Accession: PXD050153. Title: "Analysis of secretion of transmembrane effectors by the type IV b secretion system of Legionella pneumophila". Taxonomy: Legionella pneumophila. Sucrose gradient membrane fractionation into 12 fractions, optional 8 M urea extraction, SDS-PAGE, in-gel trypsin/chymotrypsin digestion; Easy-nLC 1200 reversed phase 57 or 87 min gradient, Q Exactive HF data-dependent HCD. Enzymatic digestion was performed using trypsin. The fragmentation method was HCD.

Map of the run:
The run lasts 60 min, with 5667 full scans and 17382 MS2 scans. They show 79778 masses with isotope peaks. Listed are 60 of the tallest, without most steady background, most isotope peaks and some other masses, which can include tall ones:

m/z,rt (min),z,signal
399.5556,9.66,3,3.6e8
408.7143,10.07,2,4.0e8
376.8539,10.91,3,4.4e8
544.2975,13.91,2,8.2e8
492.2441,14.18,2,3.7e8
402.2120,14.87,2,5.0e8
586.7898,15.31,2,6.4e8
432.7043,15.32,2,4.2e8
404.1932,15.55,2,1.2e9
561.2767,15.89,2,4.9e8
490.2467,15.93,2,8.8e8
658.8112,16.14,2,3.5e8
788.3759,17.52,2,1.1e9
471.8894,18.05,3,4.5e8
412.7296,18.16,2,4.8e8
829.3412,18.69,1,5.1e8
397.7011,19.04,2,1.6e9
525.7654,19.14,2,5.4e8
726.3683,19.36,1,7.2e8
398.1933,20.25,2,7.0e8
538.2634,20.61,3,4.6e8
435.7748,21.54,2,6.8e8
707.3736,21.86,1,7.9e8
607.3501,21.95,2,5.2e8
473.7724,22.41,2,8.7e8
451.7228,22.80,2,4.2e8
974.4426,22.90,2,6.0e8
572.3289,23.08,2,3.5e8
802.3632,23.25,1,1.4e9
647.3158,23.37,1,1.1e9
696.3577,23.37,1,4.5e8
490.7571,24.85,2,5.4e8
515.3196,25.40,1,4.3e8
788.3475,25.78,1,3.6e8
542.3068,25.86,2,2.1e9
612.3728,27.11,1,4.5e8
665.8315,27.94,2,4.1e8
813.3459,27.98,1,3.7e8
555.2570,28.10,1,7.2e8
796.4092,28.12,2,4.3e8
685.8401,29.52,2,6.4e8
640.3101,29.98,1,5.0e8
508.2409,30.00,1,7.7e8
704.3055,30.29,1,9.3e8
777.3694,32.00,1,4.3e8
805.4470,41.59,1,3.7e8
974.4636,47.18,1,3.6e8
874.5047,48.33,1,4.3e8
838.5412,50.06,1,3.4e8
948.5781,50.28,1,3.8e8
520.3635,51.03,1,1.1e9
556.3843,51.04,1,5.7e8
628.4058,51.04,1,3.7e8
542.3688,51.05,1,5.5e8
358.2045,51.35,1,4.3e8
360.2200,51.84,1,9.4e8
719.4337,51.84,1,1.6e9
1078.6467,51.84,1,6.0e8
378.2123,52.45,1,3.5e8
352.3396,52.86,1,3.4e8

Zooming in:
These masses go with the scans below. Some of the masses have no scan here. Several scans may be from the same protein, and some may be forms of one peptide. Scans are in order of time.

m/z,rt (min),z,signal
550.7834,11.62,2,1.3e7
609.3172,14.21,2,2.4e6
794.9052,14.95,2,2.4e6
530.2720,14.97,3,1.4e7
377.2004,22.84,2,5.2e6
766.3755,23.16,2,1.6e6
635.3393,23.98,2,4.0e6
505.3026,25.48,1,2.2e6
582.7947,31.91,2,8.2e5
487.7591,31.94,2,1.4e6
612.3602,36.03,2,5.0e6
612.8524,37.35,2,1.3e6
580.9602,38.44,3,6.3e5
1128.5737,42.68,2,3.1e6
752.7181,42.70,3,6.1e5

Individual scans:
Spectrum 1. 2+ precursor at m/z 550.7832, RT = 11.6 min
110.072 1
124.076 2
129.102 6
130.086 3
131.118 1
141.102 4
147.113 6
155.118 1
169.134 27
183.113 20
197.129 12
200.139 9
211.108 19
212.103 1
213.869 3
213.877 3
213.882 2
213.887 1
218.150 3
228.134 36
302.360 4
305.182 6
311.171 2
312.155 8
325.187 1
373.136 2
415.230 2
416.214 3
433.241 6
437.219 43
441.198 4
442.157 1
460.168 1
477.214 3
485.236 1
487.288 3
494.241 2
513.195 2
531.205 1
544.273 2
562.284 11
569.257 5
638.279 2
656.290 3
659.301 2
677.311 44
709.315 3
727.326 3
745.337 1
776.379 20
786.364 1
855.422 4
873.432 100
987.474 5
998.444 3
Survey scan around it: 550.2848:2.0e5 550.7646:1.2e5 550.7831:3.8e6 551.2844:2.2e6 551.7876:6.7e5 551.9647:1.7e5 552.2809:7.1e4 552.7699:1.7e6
Interpreted peaks: 147.113 = y1, 218.150 = y2, 305.182 = y3, 433.241 = y4, 562.284 = y5, 677.311 = y6, 776.379 = y7, 873.432 = y8, 437.219 = y8(2+), 987.474 = y9, 494.241 = y9(2+), 228.134 = b2, 325.187 = b3, 129.102 = y1-H2O, 130.086 = y1-NH3, 415.230 = y4-H2O, 416.214 = y4-NH3, 544.273 = y5-H2O, 659.301 = y6-H2O, 855.422 = y8-H2O, 485.236 = y9-H2O(2+), 211.108 = b2-NH3, 200.139 = a2, 169.134 = int(PV-CO), 197.129 = int(PV), 212.103 = int(NP), 311.171 = int(NPV), 312.155 = int(PVD), 373.136 = int(DEQ), 441.198 = int(PVDE), 460.168 = int(DEQS), 569.257 = int(PVDEQ), 656.290 = int(PVDEQS)
Sequence: INPVDEQSAK
How sure: 99%
Other candidates: none found
From: Membrane-bound lytic murein transglycosylase A (O6C86_12375, A0AAP3HEN0)

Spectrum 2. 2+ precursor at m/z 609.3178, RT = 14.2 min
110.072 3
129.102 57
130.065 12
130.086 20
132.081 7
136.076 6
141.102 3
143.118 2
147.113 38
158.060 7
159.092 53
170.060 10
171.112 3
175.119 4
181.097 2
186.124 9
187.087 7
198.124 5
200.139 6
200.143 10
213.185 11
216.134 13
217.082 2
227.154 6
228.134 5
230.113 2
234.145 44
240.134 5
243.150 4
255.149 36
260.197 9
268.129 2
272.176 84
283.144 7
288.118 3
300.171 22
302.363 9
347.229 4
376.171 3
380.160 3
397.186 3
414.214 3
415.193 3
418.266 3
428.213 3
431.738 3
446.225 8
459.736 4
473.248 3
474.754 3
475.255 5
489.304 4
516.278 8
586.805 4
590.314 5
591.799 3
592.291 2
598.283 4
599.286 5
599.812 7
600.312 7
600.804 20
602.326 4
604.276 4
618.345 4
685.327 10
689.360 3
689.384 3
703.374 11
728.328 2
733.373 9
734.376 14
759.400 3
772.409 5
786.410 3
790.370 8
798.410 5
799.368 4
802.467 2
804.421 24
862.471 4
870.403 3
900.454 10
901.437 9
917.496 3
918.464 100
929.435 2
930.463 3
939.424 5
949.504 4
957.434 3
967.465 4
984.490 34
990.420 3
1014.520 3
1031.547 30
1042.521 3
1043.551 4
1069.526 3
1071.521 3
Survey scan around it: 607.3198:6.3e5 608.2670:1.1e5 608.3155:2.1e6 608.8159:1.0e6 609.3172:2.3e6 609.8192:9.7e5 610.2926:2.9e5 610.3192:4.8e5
Interpreted peaks: 147.113 = y1, 234.145 = y2, 446.225 = y4, 602.326 = y5, 703.374 = y6, 804.421 = y7, 918.464 = y8, 459.736 = y8(2+), 1031.547 = y9, 516.278 = y9(2+), 300.171 = b2, 414.214 = b3, 772.409 = b6, 984.490 = b8, 1071.521 = b9, 129.102 = y1-H2O, 130.086 = y1-NH3, 216.134 = y2-H2O, 428.213 = y4-H2O, 786.410 = y7-H2O, 900.454 = y8-H2O, 901.437 = y8-NH3, 1014.520 = y9-NH3, 397.186 = b3-NH3, 599.286 = b5-NH3, 967.465 = b8-NH3, 272.176 = a2, 600.312 = p-H2O(2+), 600.804 = p-NH3(2+), 200.139 = int(LN-CO), 228.134 = int(LN), 473.248 = int(NTTR), 159.092 = Imm-W
Sequence: WLNTTRPDSK
How sure: 99%
Other candidates: none found
From: Membrane-bound lytic murein transglycosylase A (O6C86_12375, A0AAP3HEN0)

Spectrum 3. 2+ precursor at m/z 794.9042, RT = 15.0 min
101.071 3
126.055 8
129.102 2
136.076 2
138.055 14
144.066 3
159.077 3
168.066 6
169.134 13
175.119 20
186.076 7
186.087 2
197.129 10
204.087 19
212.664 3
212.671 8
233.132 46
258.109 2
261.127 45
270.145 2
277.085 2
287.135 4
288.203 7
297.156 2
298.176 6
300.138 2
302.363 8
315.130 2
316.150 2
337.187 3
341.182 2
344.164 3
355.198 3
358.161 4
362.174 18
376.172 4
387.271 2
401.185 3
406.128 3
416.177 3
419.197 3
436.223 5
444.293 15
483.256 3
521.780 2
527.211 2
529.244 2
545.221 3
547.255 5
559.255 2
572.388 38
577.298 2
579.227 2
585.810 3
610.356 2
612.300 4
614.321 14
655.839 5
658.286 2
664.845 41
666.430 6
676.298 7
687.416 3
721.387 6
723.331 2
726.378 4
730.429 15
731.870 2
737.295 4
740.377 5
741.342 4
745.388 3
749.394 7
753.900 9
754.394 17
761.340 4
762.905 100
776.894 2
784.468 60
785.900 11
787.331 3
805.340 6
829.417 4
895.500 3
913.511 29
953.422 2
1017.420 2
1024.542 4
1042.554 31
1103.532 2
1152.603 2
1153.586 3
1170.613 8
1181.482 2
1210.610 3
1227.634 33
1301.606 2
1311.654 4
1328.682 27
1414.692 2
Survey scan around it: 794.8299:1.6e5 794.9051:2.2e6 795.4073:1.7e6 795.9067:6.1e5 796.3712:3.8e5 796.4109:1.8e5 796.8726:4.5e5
Interpreted peaks: 175.119 = y1, 288.203 = y2, 387.271 = y3, 444.293 = y4, 572.388 = y5, 687.416 = y6, 784.468 = y7, 913.511 = y8, 1042.554 = y9, 521.780 = y9(2+), 1170.613 = y10, 585.810 = y10(2+), 1227.634 = y11, 614.321 = y11(2+), 1328.682 = y12, 664.845 = y12(2+), 721.387 = y13(2+), 261.127 = b2, 362.174 = b3, 419.197 = b4, 547.255 = b5, 676.298 = b6, 805.340 = b7, 1017.420 = b9, 1301.606 = b12, 1414.692 = b13, 895.500 = y8-H2O, 1024.542 = y9-H2O, 1152.603 = y10-H2O, 1153.586 = y10-NH3, 577.298 = y10-NH3(2+), 1210.610 = y11-NH3, 1311.654 = y12-NH3, 655.839 = y12-H2O(2+), 197.129 = b2-CH4SO, 298.176 = b3-CH4SO, 344.164 = b3-H2O, 355.198 = b4-CH4SO, 401.185 = b4-H2O, 483.256 = b5-CH4SO, 529.244 = b5-H2O, 612.300 = b6-CH4SO, 658.286 = b6-H2O, 741.342 = b7-CH4SO, 787.331 = b7-H2O, 953.422 = b9-CH4SO, 233.132 = a2, 762.905 = p-CH4SO(2+), 785.900 = p-H2O(2+), 159.077 = int(TG), 186.087 = int(GQ), 258.109 = int(QE), 287.135 = int(TGQ), 315.130 = int(GQE), 341.182 = int(PDK), 416.177 = int(TGQE), 610.356 = int(PDKGVI), 101.071 = Imm-Q
Sequence: M[+15.9949]LTGQEEPDKGVIR
How sure: 99%
Other candidates: none found
From: Energy-dependent translational throttle protein EttA (ettA, Q5ZXM8)

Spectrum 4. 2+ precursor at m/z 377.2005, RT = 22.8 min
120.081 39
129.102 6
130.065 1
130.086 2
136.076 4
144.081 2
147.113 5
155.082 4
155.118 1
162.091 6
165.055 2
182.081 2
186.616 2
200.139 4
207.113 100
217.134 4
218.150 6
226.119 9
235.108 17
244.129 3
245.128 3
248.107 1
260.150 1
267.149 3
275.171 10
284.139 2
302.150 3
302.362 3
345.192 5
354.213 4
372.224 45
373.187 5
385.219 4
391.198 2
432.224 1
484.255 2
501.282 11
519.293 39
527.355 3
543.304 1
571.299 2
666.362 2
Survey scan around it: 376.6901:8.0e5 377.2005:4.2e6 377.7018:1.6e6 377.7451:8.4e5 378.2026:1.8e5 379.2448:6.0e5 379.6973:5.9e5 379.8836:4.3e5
Interpreted peaks: 147.113 = y1, 218.150 = y2, 275.171 = y3, 372.224 = y4, 186.616 = y4(2+), 519.293 = y5, 260.150 = y5(2+), 666.362 = y6, 235.108 = b2, 129.102 = y1-H2O, 130.086 = y1-NH3, 200.139 = y2-H2O, 354.213 = y4-H2O, 207.113 = a2, 155.082 = int(PG), 217.134 = int(FP-CO), 226.119 = int(PGA), 245.128 = int(FP), 302.150 = int(FPG), 373.187 = int(FPGA), 120.081 = Imm-F
Sequence: SFFPGAK
How sure: 99%
Other candidates: none found
From: Energy-dependent translational throttle protein EttA (ettA, Q5ZXM8)

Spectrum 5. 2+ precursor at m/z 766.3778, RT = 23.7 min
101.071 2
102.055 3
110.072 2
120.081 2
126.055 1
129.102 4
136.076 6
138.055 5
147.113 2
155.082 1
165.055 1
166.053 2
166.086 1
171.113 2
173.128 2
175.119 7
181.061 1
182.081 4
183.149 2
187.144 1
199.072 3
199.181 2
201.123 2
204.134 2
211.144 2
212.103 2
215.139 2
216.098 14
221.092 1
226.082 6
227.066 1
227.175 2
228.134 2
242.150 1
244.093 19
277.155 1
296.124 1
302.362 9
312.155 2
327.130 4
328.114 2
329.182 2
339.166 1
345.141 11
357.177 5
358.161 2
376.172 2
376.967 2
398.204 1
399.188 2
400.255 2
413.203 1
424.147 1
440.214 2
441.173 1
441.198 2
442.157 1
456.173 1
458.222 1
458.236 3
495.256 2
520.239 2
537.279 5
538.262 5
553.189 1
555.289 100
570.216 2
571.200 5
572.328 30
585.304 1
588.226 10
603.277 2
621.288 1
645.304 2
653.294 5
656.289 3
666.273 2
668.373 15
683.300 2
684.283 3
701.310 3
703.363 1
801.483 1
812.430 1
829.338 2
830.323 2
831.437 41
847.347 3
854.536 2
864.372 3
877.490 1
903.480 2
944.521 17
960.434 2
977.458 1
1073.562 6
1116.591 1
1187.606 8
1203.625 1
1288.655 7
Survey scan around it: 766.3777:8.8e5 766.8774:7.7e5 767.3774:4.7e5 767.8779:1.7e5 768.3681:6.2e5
Interpreted peaks: 175.119 = y1, 458.236 = y4, 555.289 = y5, 668.373 = y6, 831.437 = y7, 944.521 = y8, 1073.562 = y9, 1187.606 = y10, 1288.655 = y11, 244.093 = b2, 345.141 = b3, 588.226 = b5, 701.310 = b6, 864.372 = b7, 977.458 = b8, 538.262 = y5-NH3, 585.304 = y10-H2O(2+), 226.082 = b2-H2O, 227.066 = b2-NH3, 327.130 = b3-H2O, 328.114 = b3-NH3, 441.173 = b4-H2O, 442.157 = b4-NH3, 570.216 = b5-H2O, 571.200 = b5-NH3, 683.300 = b6-H2O, 684.283 = b6-NH3, 847.347 = b7-NH3, 960.434 = b8-NH3, 216.098 = a2, 155.082 = int(PG), 183.149 = int(IP-CO), 211.144 = int(IP), 277.155 = int(IY), 339.166 = int(NEI-H2O), 357.177 = int(NEI), 458.222 = int(TNEI), 520.239 = int(NEIY), 102.055 = Imm-E, 136.076 = Imm-Y
Sequence: NETNEIYIPPGER
How sure: 99%
Other candidates: none found
From: Energy-dependent translational throttle protein EttA (ettA, Q5ZXM8)

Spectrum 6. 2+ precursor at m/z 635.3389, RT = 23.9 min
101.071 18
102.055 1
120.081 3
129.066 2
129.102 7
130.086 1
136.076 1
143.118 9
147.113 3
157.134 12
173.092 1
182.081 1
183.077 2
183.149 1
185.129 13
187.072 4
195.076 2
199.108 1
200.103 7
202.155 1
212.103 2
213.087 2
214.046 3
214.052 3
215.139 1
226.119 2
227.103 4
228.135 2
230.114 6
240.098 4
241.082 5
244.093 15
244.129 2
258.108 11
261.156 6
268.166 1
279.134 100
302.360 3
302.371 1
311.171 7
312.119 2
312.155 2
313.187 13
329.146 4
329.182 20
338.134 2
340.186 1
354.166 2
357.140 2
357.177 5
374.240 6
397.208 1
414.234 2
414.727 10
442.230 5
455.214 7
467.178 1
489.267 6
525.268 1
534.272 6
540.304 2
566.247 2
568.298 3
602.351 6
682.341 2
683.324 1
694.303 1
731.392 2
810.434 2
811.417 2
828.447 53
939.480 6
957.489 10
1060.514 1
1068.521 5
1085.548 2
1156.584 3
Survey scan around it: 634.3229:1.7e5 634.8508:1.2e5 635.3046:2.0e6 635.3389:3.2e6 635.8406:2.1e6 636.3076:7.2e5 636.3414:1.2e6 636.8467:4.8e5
Interpreted peaks: 147.113 = y1, 261.156 = y2, 374.240 = y3, 489.267 = y4, 602.351 = y5, 731.392 = y6, 828.447 = y7, 414.727 = y7(2+), 957.489 = y8, 1085.548 = y9, 1156.584 = y10, 185.129 = b2, 313.187 = b3, 442.230 = b4, 129.102 = y1-H2O, 130.086 = y1-NH3, 244.129 = y2-NH3, 810.434 = y7-H2O, 811.417 = y7-NH3, 939.480 = y8-H2O, 1068.521 = y9-NH3, 534.272 = y9-H2O(2+), 157.134 = a2, 414.234 = a4, 329.146 = int(AQE), 340.186 = int(PEL), 455.214 = int(PELD), 568.298 = int(PELDL), 682.341 = int(PELDLN), 101.071 = Imm-Q, 102.055 = Imm-E
Sequence: LAQEPELDLNK
How sure: 99%
Other candidates: none found
From: Energy-dependent translational throttle protein EttA (ettA, Q5ZXM8)

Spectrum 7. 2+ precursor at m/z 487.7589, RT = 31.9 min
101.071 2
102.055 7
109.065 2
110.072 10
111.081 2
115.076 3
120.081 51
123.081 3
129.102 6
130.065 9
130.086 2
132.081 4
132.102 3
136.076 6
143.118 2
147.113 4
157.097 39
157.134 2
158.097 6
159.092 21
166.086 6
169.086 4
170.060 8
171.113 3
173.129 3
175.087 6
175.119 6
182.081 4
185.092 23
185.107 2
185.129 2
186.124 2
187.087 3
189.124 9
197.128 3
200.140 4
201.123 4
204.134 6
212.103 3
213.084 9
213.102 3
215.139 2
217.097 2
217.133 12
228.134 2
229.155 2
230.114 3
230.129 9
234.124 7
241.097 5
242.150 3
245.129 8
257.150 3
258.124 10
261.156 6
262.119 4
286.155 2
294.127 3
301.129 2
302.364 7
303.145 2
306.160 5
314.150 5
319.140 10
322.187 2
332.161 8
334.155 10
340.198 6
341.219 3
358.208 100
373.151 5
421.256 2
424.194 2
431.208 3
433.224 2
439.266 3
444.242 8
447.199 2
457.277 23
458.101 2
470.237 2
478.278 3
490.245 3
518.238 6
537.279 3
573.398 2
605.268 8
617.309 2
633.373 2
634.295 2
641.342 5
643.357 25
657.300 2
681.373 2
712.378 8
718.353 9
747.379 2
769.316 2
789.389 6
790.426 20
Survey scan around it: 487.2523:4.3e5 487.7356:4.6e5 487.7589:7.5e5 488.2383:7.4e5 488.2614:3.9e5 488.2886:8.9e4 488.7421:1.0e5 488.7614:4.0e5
Interpreted peaks: 147.113 = y1, 204.134 = y2, 261.156 = y3, 358.208 = y4, 457.277 = y5, 643.357 = y6, 790.426 = y7, 444.242 = y8(2+), 185.092 = b2, 332.161 = b3, 518.238 = b4, 617.309 = b5, 129.102 = y1-H2O, 130.086 = y1-NH3, 186.124 = y2-H2O, 340.198 = y4-H2O, 314.150 = b3-H2O, 157.097 = a2, 490.245 = a4, 197.128 = int(VP), 212.103 = int(PGG), 217.133 = int(PF-CO), 245.129 = int(PF), 286.155 = int(WV), 306.160 = int(FW-CO), 334.155 = int(FW), 431.208 = int(PFW), 433.224 = int(FWV), 120.081 = Imm-F, 159.092 = Imm-W
Sequence: SPFWVPGGK
How sure: 99%
Other candidates: none found
From: Tryptophan/tyrosine permease (JBK99_13085, A0AAN5TBE2)

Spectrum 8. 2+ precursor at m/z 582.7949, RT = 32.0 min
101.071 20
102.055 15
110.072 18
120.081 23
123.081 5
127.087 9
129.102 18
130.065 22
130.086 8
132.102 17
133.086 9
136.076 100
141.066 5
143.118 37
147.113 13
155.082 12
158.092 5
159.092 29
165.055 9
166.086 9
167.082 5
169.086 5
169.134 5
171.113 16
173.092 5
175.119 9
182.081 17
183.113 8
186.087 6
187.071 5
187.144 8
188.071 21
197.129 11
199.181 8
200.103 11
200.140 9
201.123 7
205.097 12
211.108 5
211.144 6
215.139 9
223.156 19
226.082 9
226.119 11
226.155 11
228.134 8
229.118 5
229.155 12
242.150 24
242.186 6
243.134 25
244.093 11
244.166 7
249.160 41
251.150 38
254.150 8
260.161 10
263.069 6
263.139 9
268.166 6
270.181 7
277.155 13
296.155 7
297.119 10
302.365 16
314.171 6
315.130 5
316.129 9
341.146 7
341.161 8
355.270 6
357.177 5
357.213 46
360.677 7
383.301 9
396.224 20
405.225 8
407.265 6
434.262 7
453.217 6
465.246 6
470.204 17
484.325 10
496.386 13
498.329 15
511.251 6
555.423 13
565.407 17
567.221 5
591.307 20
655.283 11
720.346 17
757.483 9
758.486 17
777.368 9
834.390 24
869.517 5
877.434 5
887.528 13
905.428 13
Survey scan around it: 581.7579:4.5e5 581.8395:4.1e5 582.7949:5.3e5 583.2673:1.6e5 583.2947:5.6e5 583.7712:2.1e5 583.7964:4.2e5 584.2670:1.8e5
Interpreted peaks: 132.102 = y1, 260.161 = y2, 251.150 = b2, 405.225 = b4, 591.307 = b5, 296.155 = b5(2+), 720.346 = b6, 360.677 = b6(2+), 834.390 = b7, 905.428 = b8, 453.217 = b8(2+), 242.150 = y2-H2O, 243.134 = y2-NH3, 314.171 = y3-NH3, 223.156 = a2, 877.434 = a8, 268.166 = int(LPG), 297.119 = int(ENA-H2O), 315.130 = int(ENA), 341.161 = int(PGW), 470.204 = int(PGWE), 655.283 = int(PGWENA), 101.071 = Imm-Q, 102.055 = Imm-E, 110.072 = Imm-H, 159.092 = Imm-W
Sequence: HLPGWENAQL
How sure: 99%
Other candidates: none found
From: Membrane-bound lytic murein transglycosylase A (O6C86_12375, A0AAP3HEN0)

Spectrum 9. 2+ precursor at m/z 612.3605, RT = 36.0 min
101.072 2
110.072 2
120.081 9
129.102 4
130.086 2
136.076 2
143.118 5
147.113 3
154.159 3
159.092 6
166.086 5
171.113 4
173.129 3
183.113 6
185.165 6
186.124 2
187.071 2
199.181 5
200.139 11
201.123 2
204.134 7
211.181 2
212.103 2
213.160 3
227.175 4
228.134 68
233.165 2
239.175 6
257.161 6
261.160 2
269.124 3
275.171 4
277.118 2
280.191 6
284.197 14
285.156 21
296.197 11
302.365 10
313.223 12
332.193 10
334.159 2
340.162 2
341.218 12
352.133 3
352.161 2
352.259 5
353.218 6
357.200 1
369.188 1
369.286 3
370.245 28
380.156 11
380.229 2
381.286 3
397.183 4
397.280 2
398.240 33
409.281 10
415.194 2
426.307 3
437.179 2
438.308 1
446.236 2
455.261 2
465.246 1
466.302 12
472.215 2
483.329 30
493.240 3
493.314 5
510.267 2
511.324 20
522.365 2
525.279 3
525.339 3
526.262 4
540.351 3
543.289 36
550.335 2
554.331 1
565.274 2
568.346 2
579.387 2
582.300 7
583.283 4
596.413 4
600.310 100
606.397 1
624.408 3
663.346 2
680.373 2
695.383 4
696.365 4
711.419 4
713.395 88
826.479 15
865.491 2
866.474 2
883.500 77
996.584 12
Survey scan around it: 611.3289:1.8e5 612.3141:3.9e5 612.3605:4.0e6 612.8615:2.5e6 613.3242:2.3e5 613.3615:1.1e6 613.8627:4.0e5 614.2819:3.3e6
Interpreted peaks: 147.113 = y1, 204.134 = y2, 275.171 = y3, 332.193 = y4, 446.236 = y5, 543.289 = y6, 600.310 = y7, 713.395 = y8, 357.200 = y8(2+), 826.479 = y9, 883.500 = y10, 996.584 = y11, 228.134 = b3, 341.218 = b4, 398.240 = b5, 511.324 = b6, 624.408 = b7, 129.102 = y1-H2O, 130.086 = y1-NH3, 186.124 = y2-H2O, 257.161 = y3-H2O, 526.262 = y6-NH3, 583.283 = y7-NH3, 696.365 = y8-NH3, 866.474 = y10-NH3, 380.229 = b5-H2O, 493.314 = b6-H2O, 606.397 = b7-H2O, 200.139 = a3, 313.223 = a4, 370.245 = a5, 483.329 = a6, 596.413 = a7, 143.118 = int(GI-CO), 171.113 = int(GI), 199.181 = int(IL-CO), 212.103 = int(PN), 227.175 = int(IL), 269.124 = int(GPN), 284.197 = int(GIL), 340.162 = int(PNGA), 397.183 = int(PNGAG), 397.280 = int(ILGI)
Sequence: GGILGIIGPNGAGK
How sure: 99%
Other candidates: none found
From: Energy-dependent translational throttle protein EttA (ettA, Q5ZXM8)

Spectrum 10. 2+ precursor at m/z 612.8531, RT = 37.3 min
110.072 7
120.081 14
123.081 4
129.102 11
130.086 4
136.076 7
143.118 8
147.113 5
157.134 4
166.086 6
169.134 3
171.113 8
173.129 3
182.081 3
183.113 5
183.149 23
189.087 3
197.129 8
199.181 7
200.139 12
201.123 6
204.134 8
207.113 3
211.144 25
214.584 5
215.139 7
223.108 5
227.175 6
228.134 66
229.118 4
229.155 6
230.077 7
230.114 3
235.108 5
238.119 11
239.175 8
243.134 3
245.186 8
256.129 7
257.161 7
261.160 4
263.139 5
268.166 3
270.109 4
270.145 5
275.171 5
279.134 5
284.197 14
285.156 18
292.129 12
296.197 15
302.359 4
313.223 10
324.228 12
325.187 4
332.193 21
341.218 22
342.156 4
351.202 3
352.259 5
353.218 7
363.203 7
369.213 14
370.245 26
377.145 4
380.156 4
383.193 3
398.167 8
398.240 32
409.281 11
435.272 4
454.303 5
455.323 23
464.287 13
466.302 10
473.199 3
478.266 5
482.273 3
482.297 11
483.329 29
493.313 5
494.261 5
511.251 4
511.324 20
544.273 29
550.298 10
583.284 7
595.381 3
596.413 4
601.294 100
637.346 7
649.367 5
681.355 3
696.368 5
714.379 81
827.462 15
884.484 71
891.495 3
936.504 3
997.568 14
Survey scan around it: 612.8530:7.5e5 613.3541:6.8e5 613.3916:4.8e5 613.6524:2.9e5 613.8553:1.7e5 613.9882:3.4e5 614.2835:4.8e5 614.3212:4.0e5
Relative to scan 9, this peptide measures about 0.99 Da heavier. Recurring here: that scan's b3, b4, b5, b6, y1, y2, y3 and y4. Shifted by that mass: scan 9's y6 to 544.273, y7 to 601.294, y8 to 714.379, y9 to 827.462, y10 to 884.484.
Interpreted peaks: 147.113 = y1, 204.134 = y2, 275.171 = y3, 332.193 = y4, 544.273 = y6, 601.294 = y7, 714.379 = y8, 827.462 = y9, 884.484 = y10, 997.568 = y11, 228.134 = b3, 341.218 = b4, 398.240 = b5, 511.324 = b6, 129.102 = y1-H2O, 130.086 = y1-NH3, 257.161 = y3-H2O, 493.313 = b6-H2O, 200.139 = a3, 313.223 = a4, 370.245 = a5, 483.329 = a6, 143.118 = int(GI-CO), 171.113 = int(GI), 199.181 = int(IL-CO), 227.175 = int(IL), 268.166 = int(IGP), 270.109 = int(GPN[+0.9840]), 284.197 = int(GIL), 383.193 = int(IGPN[+0.9840]), 398.167 = int(PN[+0.9840]GAG)
Sequence: GGILGIIGPN[+0.9840]GAGK
How sure: 98%
Other candidates: none found
From: Energy-dependent translational throttle protein EttA (ettA, Q5ZXM8)

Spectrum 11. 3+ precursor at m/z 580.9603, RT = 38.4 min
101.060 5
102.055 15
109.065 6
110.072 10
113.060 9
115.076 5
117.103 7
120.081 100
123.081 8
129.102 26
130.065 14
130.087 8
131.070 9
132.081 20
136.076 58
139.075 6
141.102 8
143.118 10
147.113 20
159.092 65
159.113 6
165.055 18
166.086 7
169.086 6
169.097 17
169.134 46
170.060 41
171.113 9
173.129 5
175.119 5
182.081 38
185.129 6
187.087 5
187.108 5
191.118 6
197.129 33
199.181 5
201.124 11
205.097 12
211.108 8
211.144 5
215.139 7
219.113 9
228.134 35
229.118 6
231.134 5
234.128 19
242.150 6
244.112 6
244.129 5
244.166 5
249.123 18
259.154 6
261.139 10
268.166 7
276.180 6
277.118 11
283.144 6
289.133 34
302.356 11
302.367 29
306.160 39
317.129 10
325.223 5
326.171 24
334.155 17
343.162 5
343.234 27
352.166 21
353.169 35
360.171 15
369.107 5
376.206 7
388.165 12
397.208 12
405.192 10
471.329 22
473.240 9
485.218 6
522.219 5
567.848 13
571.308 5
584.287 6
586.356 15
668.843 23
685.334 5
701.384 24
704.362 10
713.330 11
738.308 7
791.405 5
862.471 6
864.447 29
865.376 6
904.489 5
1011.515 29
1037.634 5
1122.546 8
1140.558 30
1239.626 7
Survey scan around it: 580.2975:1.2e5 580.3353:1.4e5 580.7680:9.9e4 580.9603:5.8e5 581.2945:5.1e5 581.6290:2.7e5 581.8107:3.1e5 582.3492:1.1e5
Interpreted peaks: 147.113 = y1, 343.234 = y3, 471.329 = y4, 586.356 = y5, 701.384 = y6, 864.447 = y7, 1011.515 = y8, 1140.558 = y9, 1239.626 = y10, 668.843 = y11(2+), 704.362 = y12(2+), 334.155 = b2, 405.192 = b3, 129.102 = y1-H2O, 130.087 = y1-NH3, 325.223 = y3-H2O, 1122.546 = y9-H2O, 306.160 = a2, 268.166 = int(APV), 326.171 = int(PVE), 397.208 = int(APVE), 473.240 = int(PVEF), 522.219 = int(YDDK), 102.055 = Imm-E, 120.081 = Imm-F, 136.076 = Imm-Y, 159.092 = Imm-W
Sequence: WFAPVEFYDDKPVK
How sure: 99%
Other candidates: none found
From: Membrane-bound lytic murein transglycosylase A (O6C86_12375, A0AAP3HEN0)

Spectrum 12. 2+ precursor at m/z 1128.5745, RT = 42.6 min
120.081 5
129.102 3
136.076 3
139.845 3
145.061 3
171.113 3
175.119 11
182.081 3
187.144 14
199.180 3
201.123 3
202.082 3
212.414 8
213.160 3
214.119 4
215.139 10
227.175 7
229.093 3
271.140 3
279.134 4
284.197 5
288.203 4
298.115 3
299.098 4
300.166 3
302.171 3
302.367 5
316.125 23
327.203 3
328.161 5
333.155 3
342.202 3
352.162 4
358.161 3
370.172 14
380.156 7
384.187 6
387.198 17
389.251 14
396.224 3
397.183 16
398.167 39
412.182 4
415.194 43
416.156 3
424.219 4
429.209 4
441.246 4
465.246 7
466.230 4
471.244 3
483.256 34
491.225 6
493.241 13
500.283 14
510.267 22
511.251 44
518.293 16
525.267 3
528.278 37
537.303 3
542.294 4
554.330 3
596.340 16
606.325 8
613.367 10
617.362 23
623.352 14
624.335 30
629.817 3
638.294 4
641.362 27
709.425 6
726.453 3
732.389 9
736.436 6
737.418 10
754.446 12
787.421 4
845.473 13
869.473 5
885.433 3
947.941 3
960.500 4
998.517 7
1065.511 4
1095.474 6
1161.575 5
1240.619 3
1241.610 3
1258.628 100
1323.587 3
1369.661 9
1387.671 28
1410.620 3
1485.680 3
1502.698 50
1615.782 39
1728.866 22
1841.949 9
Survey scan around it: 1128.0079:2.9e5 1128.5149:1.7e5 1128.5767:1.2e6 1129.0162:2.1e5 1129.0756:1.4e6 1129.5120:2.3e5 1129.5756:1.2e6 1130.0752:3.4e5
Interpreted peaks: 175.119 = y1, 288.203 = y2, 389.251 = y3, 518.293 = y4, 617.362 = y5, 732.389 = y6, 845.473 = y7, 960.500 = y8, 1161.575 = y10, 1258.628 = y11, 629.817 = y11(2+), 1387.671 = y12, 1502.698 = y13, 1615.782 = y14, 1728.866 = y15, 1841.949 = y16, 145.061 = b2, 202.082 = b3, 316.125 = b4, 415.194 = b5, 528.278 = b6, 641.362 = b7, 754.446 = b8, 869.473 = b9, 998.517 = b10, 500.283 = y4-H2O, 1240.619 = y11-H2O, 1241.610 = y11-NH3, 1369.661 = y12-H2O, 1485.680 = y13-NH3, 298.115 = b4-H2O, 299.098 = b4-NH3, 397.183 = b5-H2O, 398.167 = b5-NH3, 510.267 = b6-H2O, 511.251 = b6-NH3, 623.352 = b7-H2O, 624.335 = b7-NH3, 736.436 = b8-H2O, 737.418 = b8-NH3, 387.198 = a5, 613.367 = a7, 726.453 = a8, 187.144 = int(TL-CO), 199.180 = int(LL-CO), 213.160 = int(VL), 214.119 = int(NV), 215.139 = int(TL), 227.175 = int(LL), 229.093 = int(GGN), 271.140 = int(GNV), 327.203 = int(NVL), 328.161 = int(GGNV), 342.202 = int(LLD), 358.161 = int(LDE), 471.244 = int(LLDE)
Sequence: SGGNVLLLDEPSNDLDVETLR
How sure: 99%
Other candidates: none found
From: Energy-dependent translational throttle protein EttA (ettA, Q5ZXM8)

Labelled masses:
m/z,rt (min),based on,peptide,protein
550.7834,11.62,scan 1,INPVDEQSAK,Membrane-bound lytic murein transglycosylase A (A0AAP3HEN0)
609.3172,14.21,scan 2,WLNTTRPDSK,Membrane-bound lytic murein transglycosylase A (A0AAP3HEN0)
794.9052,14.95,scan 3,M[+15.9949]LTGQEEPDKGVIR,ettA
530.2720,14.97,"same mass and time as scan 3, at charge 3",M[+15.9949]LTGQEEPDKGVIR,ettA
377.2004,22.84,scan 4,SFFPGAK,ettA
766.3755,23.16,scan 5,NETNEIYIPPGER,ettA
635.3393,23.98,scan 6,LAQEPELDLNK,ettA
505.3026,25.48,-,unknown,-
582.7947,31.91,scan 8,HLPGWENAQL,Membrane-bound lytic murein transglycosylase A (A0AAP3HEN0)
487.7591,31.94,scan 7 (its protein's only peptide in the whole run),SPFWVPGGK,Tryptophan/tyrosine permease (A0AAN5TBE2) (rests on one peptide)
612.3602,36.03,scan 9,GGILGIIGPNGAGK,ettA
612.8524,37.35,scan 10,GGILGIIGPN[+0.9840]GAGK,ettA
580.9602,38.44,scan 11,WFAPVEFYDDKPVK,Membrane-bound lytic murein transglycosylase A (A0AAP3HEN0)
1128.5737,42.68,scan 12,SGGNVLLLDEPSNDLDVETLR,ettA
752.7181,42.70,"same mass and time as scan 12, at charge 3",SGGNVLLLDEPSNDLDVETLR,ettA

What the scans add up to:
- Scans 1, 2, 8 and 11: 4 peptides of Membrane-bound lytic murein transglycosylase A (O6C86_12375, A0AAP3HEN0). These scans cover residues 39-48, 93-102, 108-121 and 323-332 of its 398 residues.
- Scans 3, 4, 5, 6, 9, 10 and 12: 6 peptides of Energy-dependent translational throttle protein EttA (ettA, Q5ZXM8). These scans cover residues 28-34, 74-84, 308-320, 351-364, 370-383 and 463-483 of its 557 residues.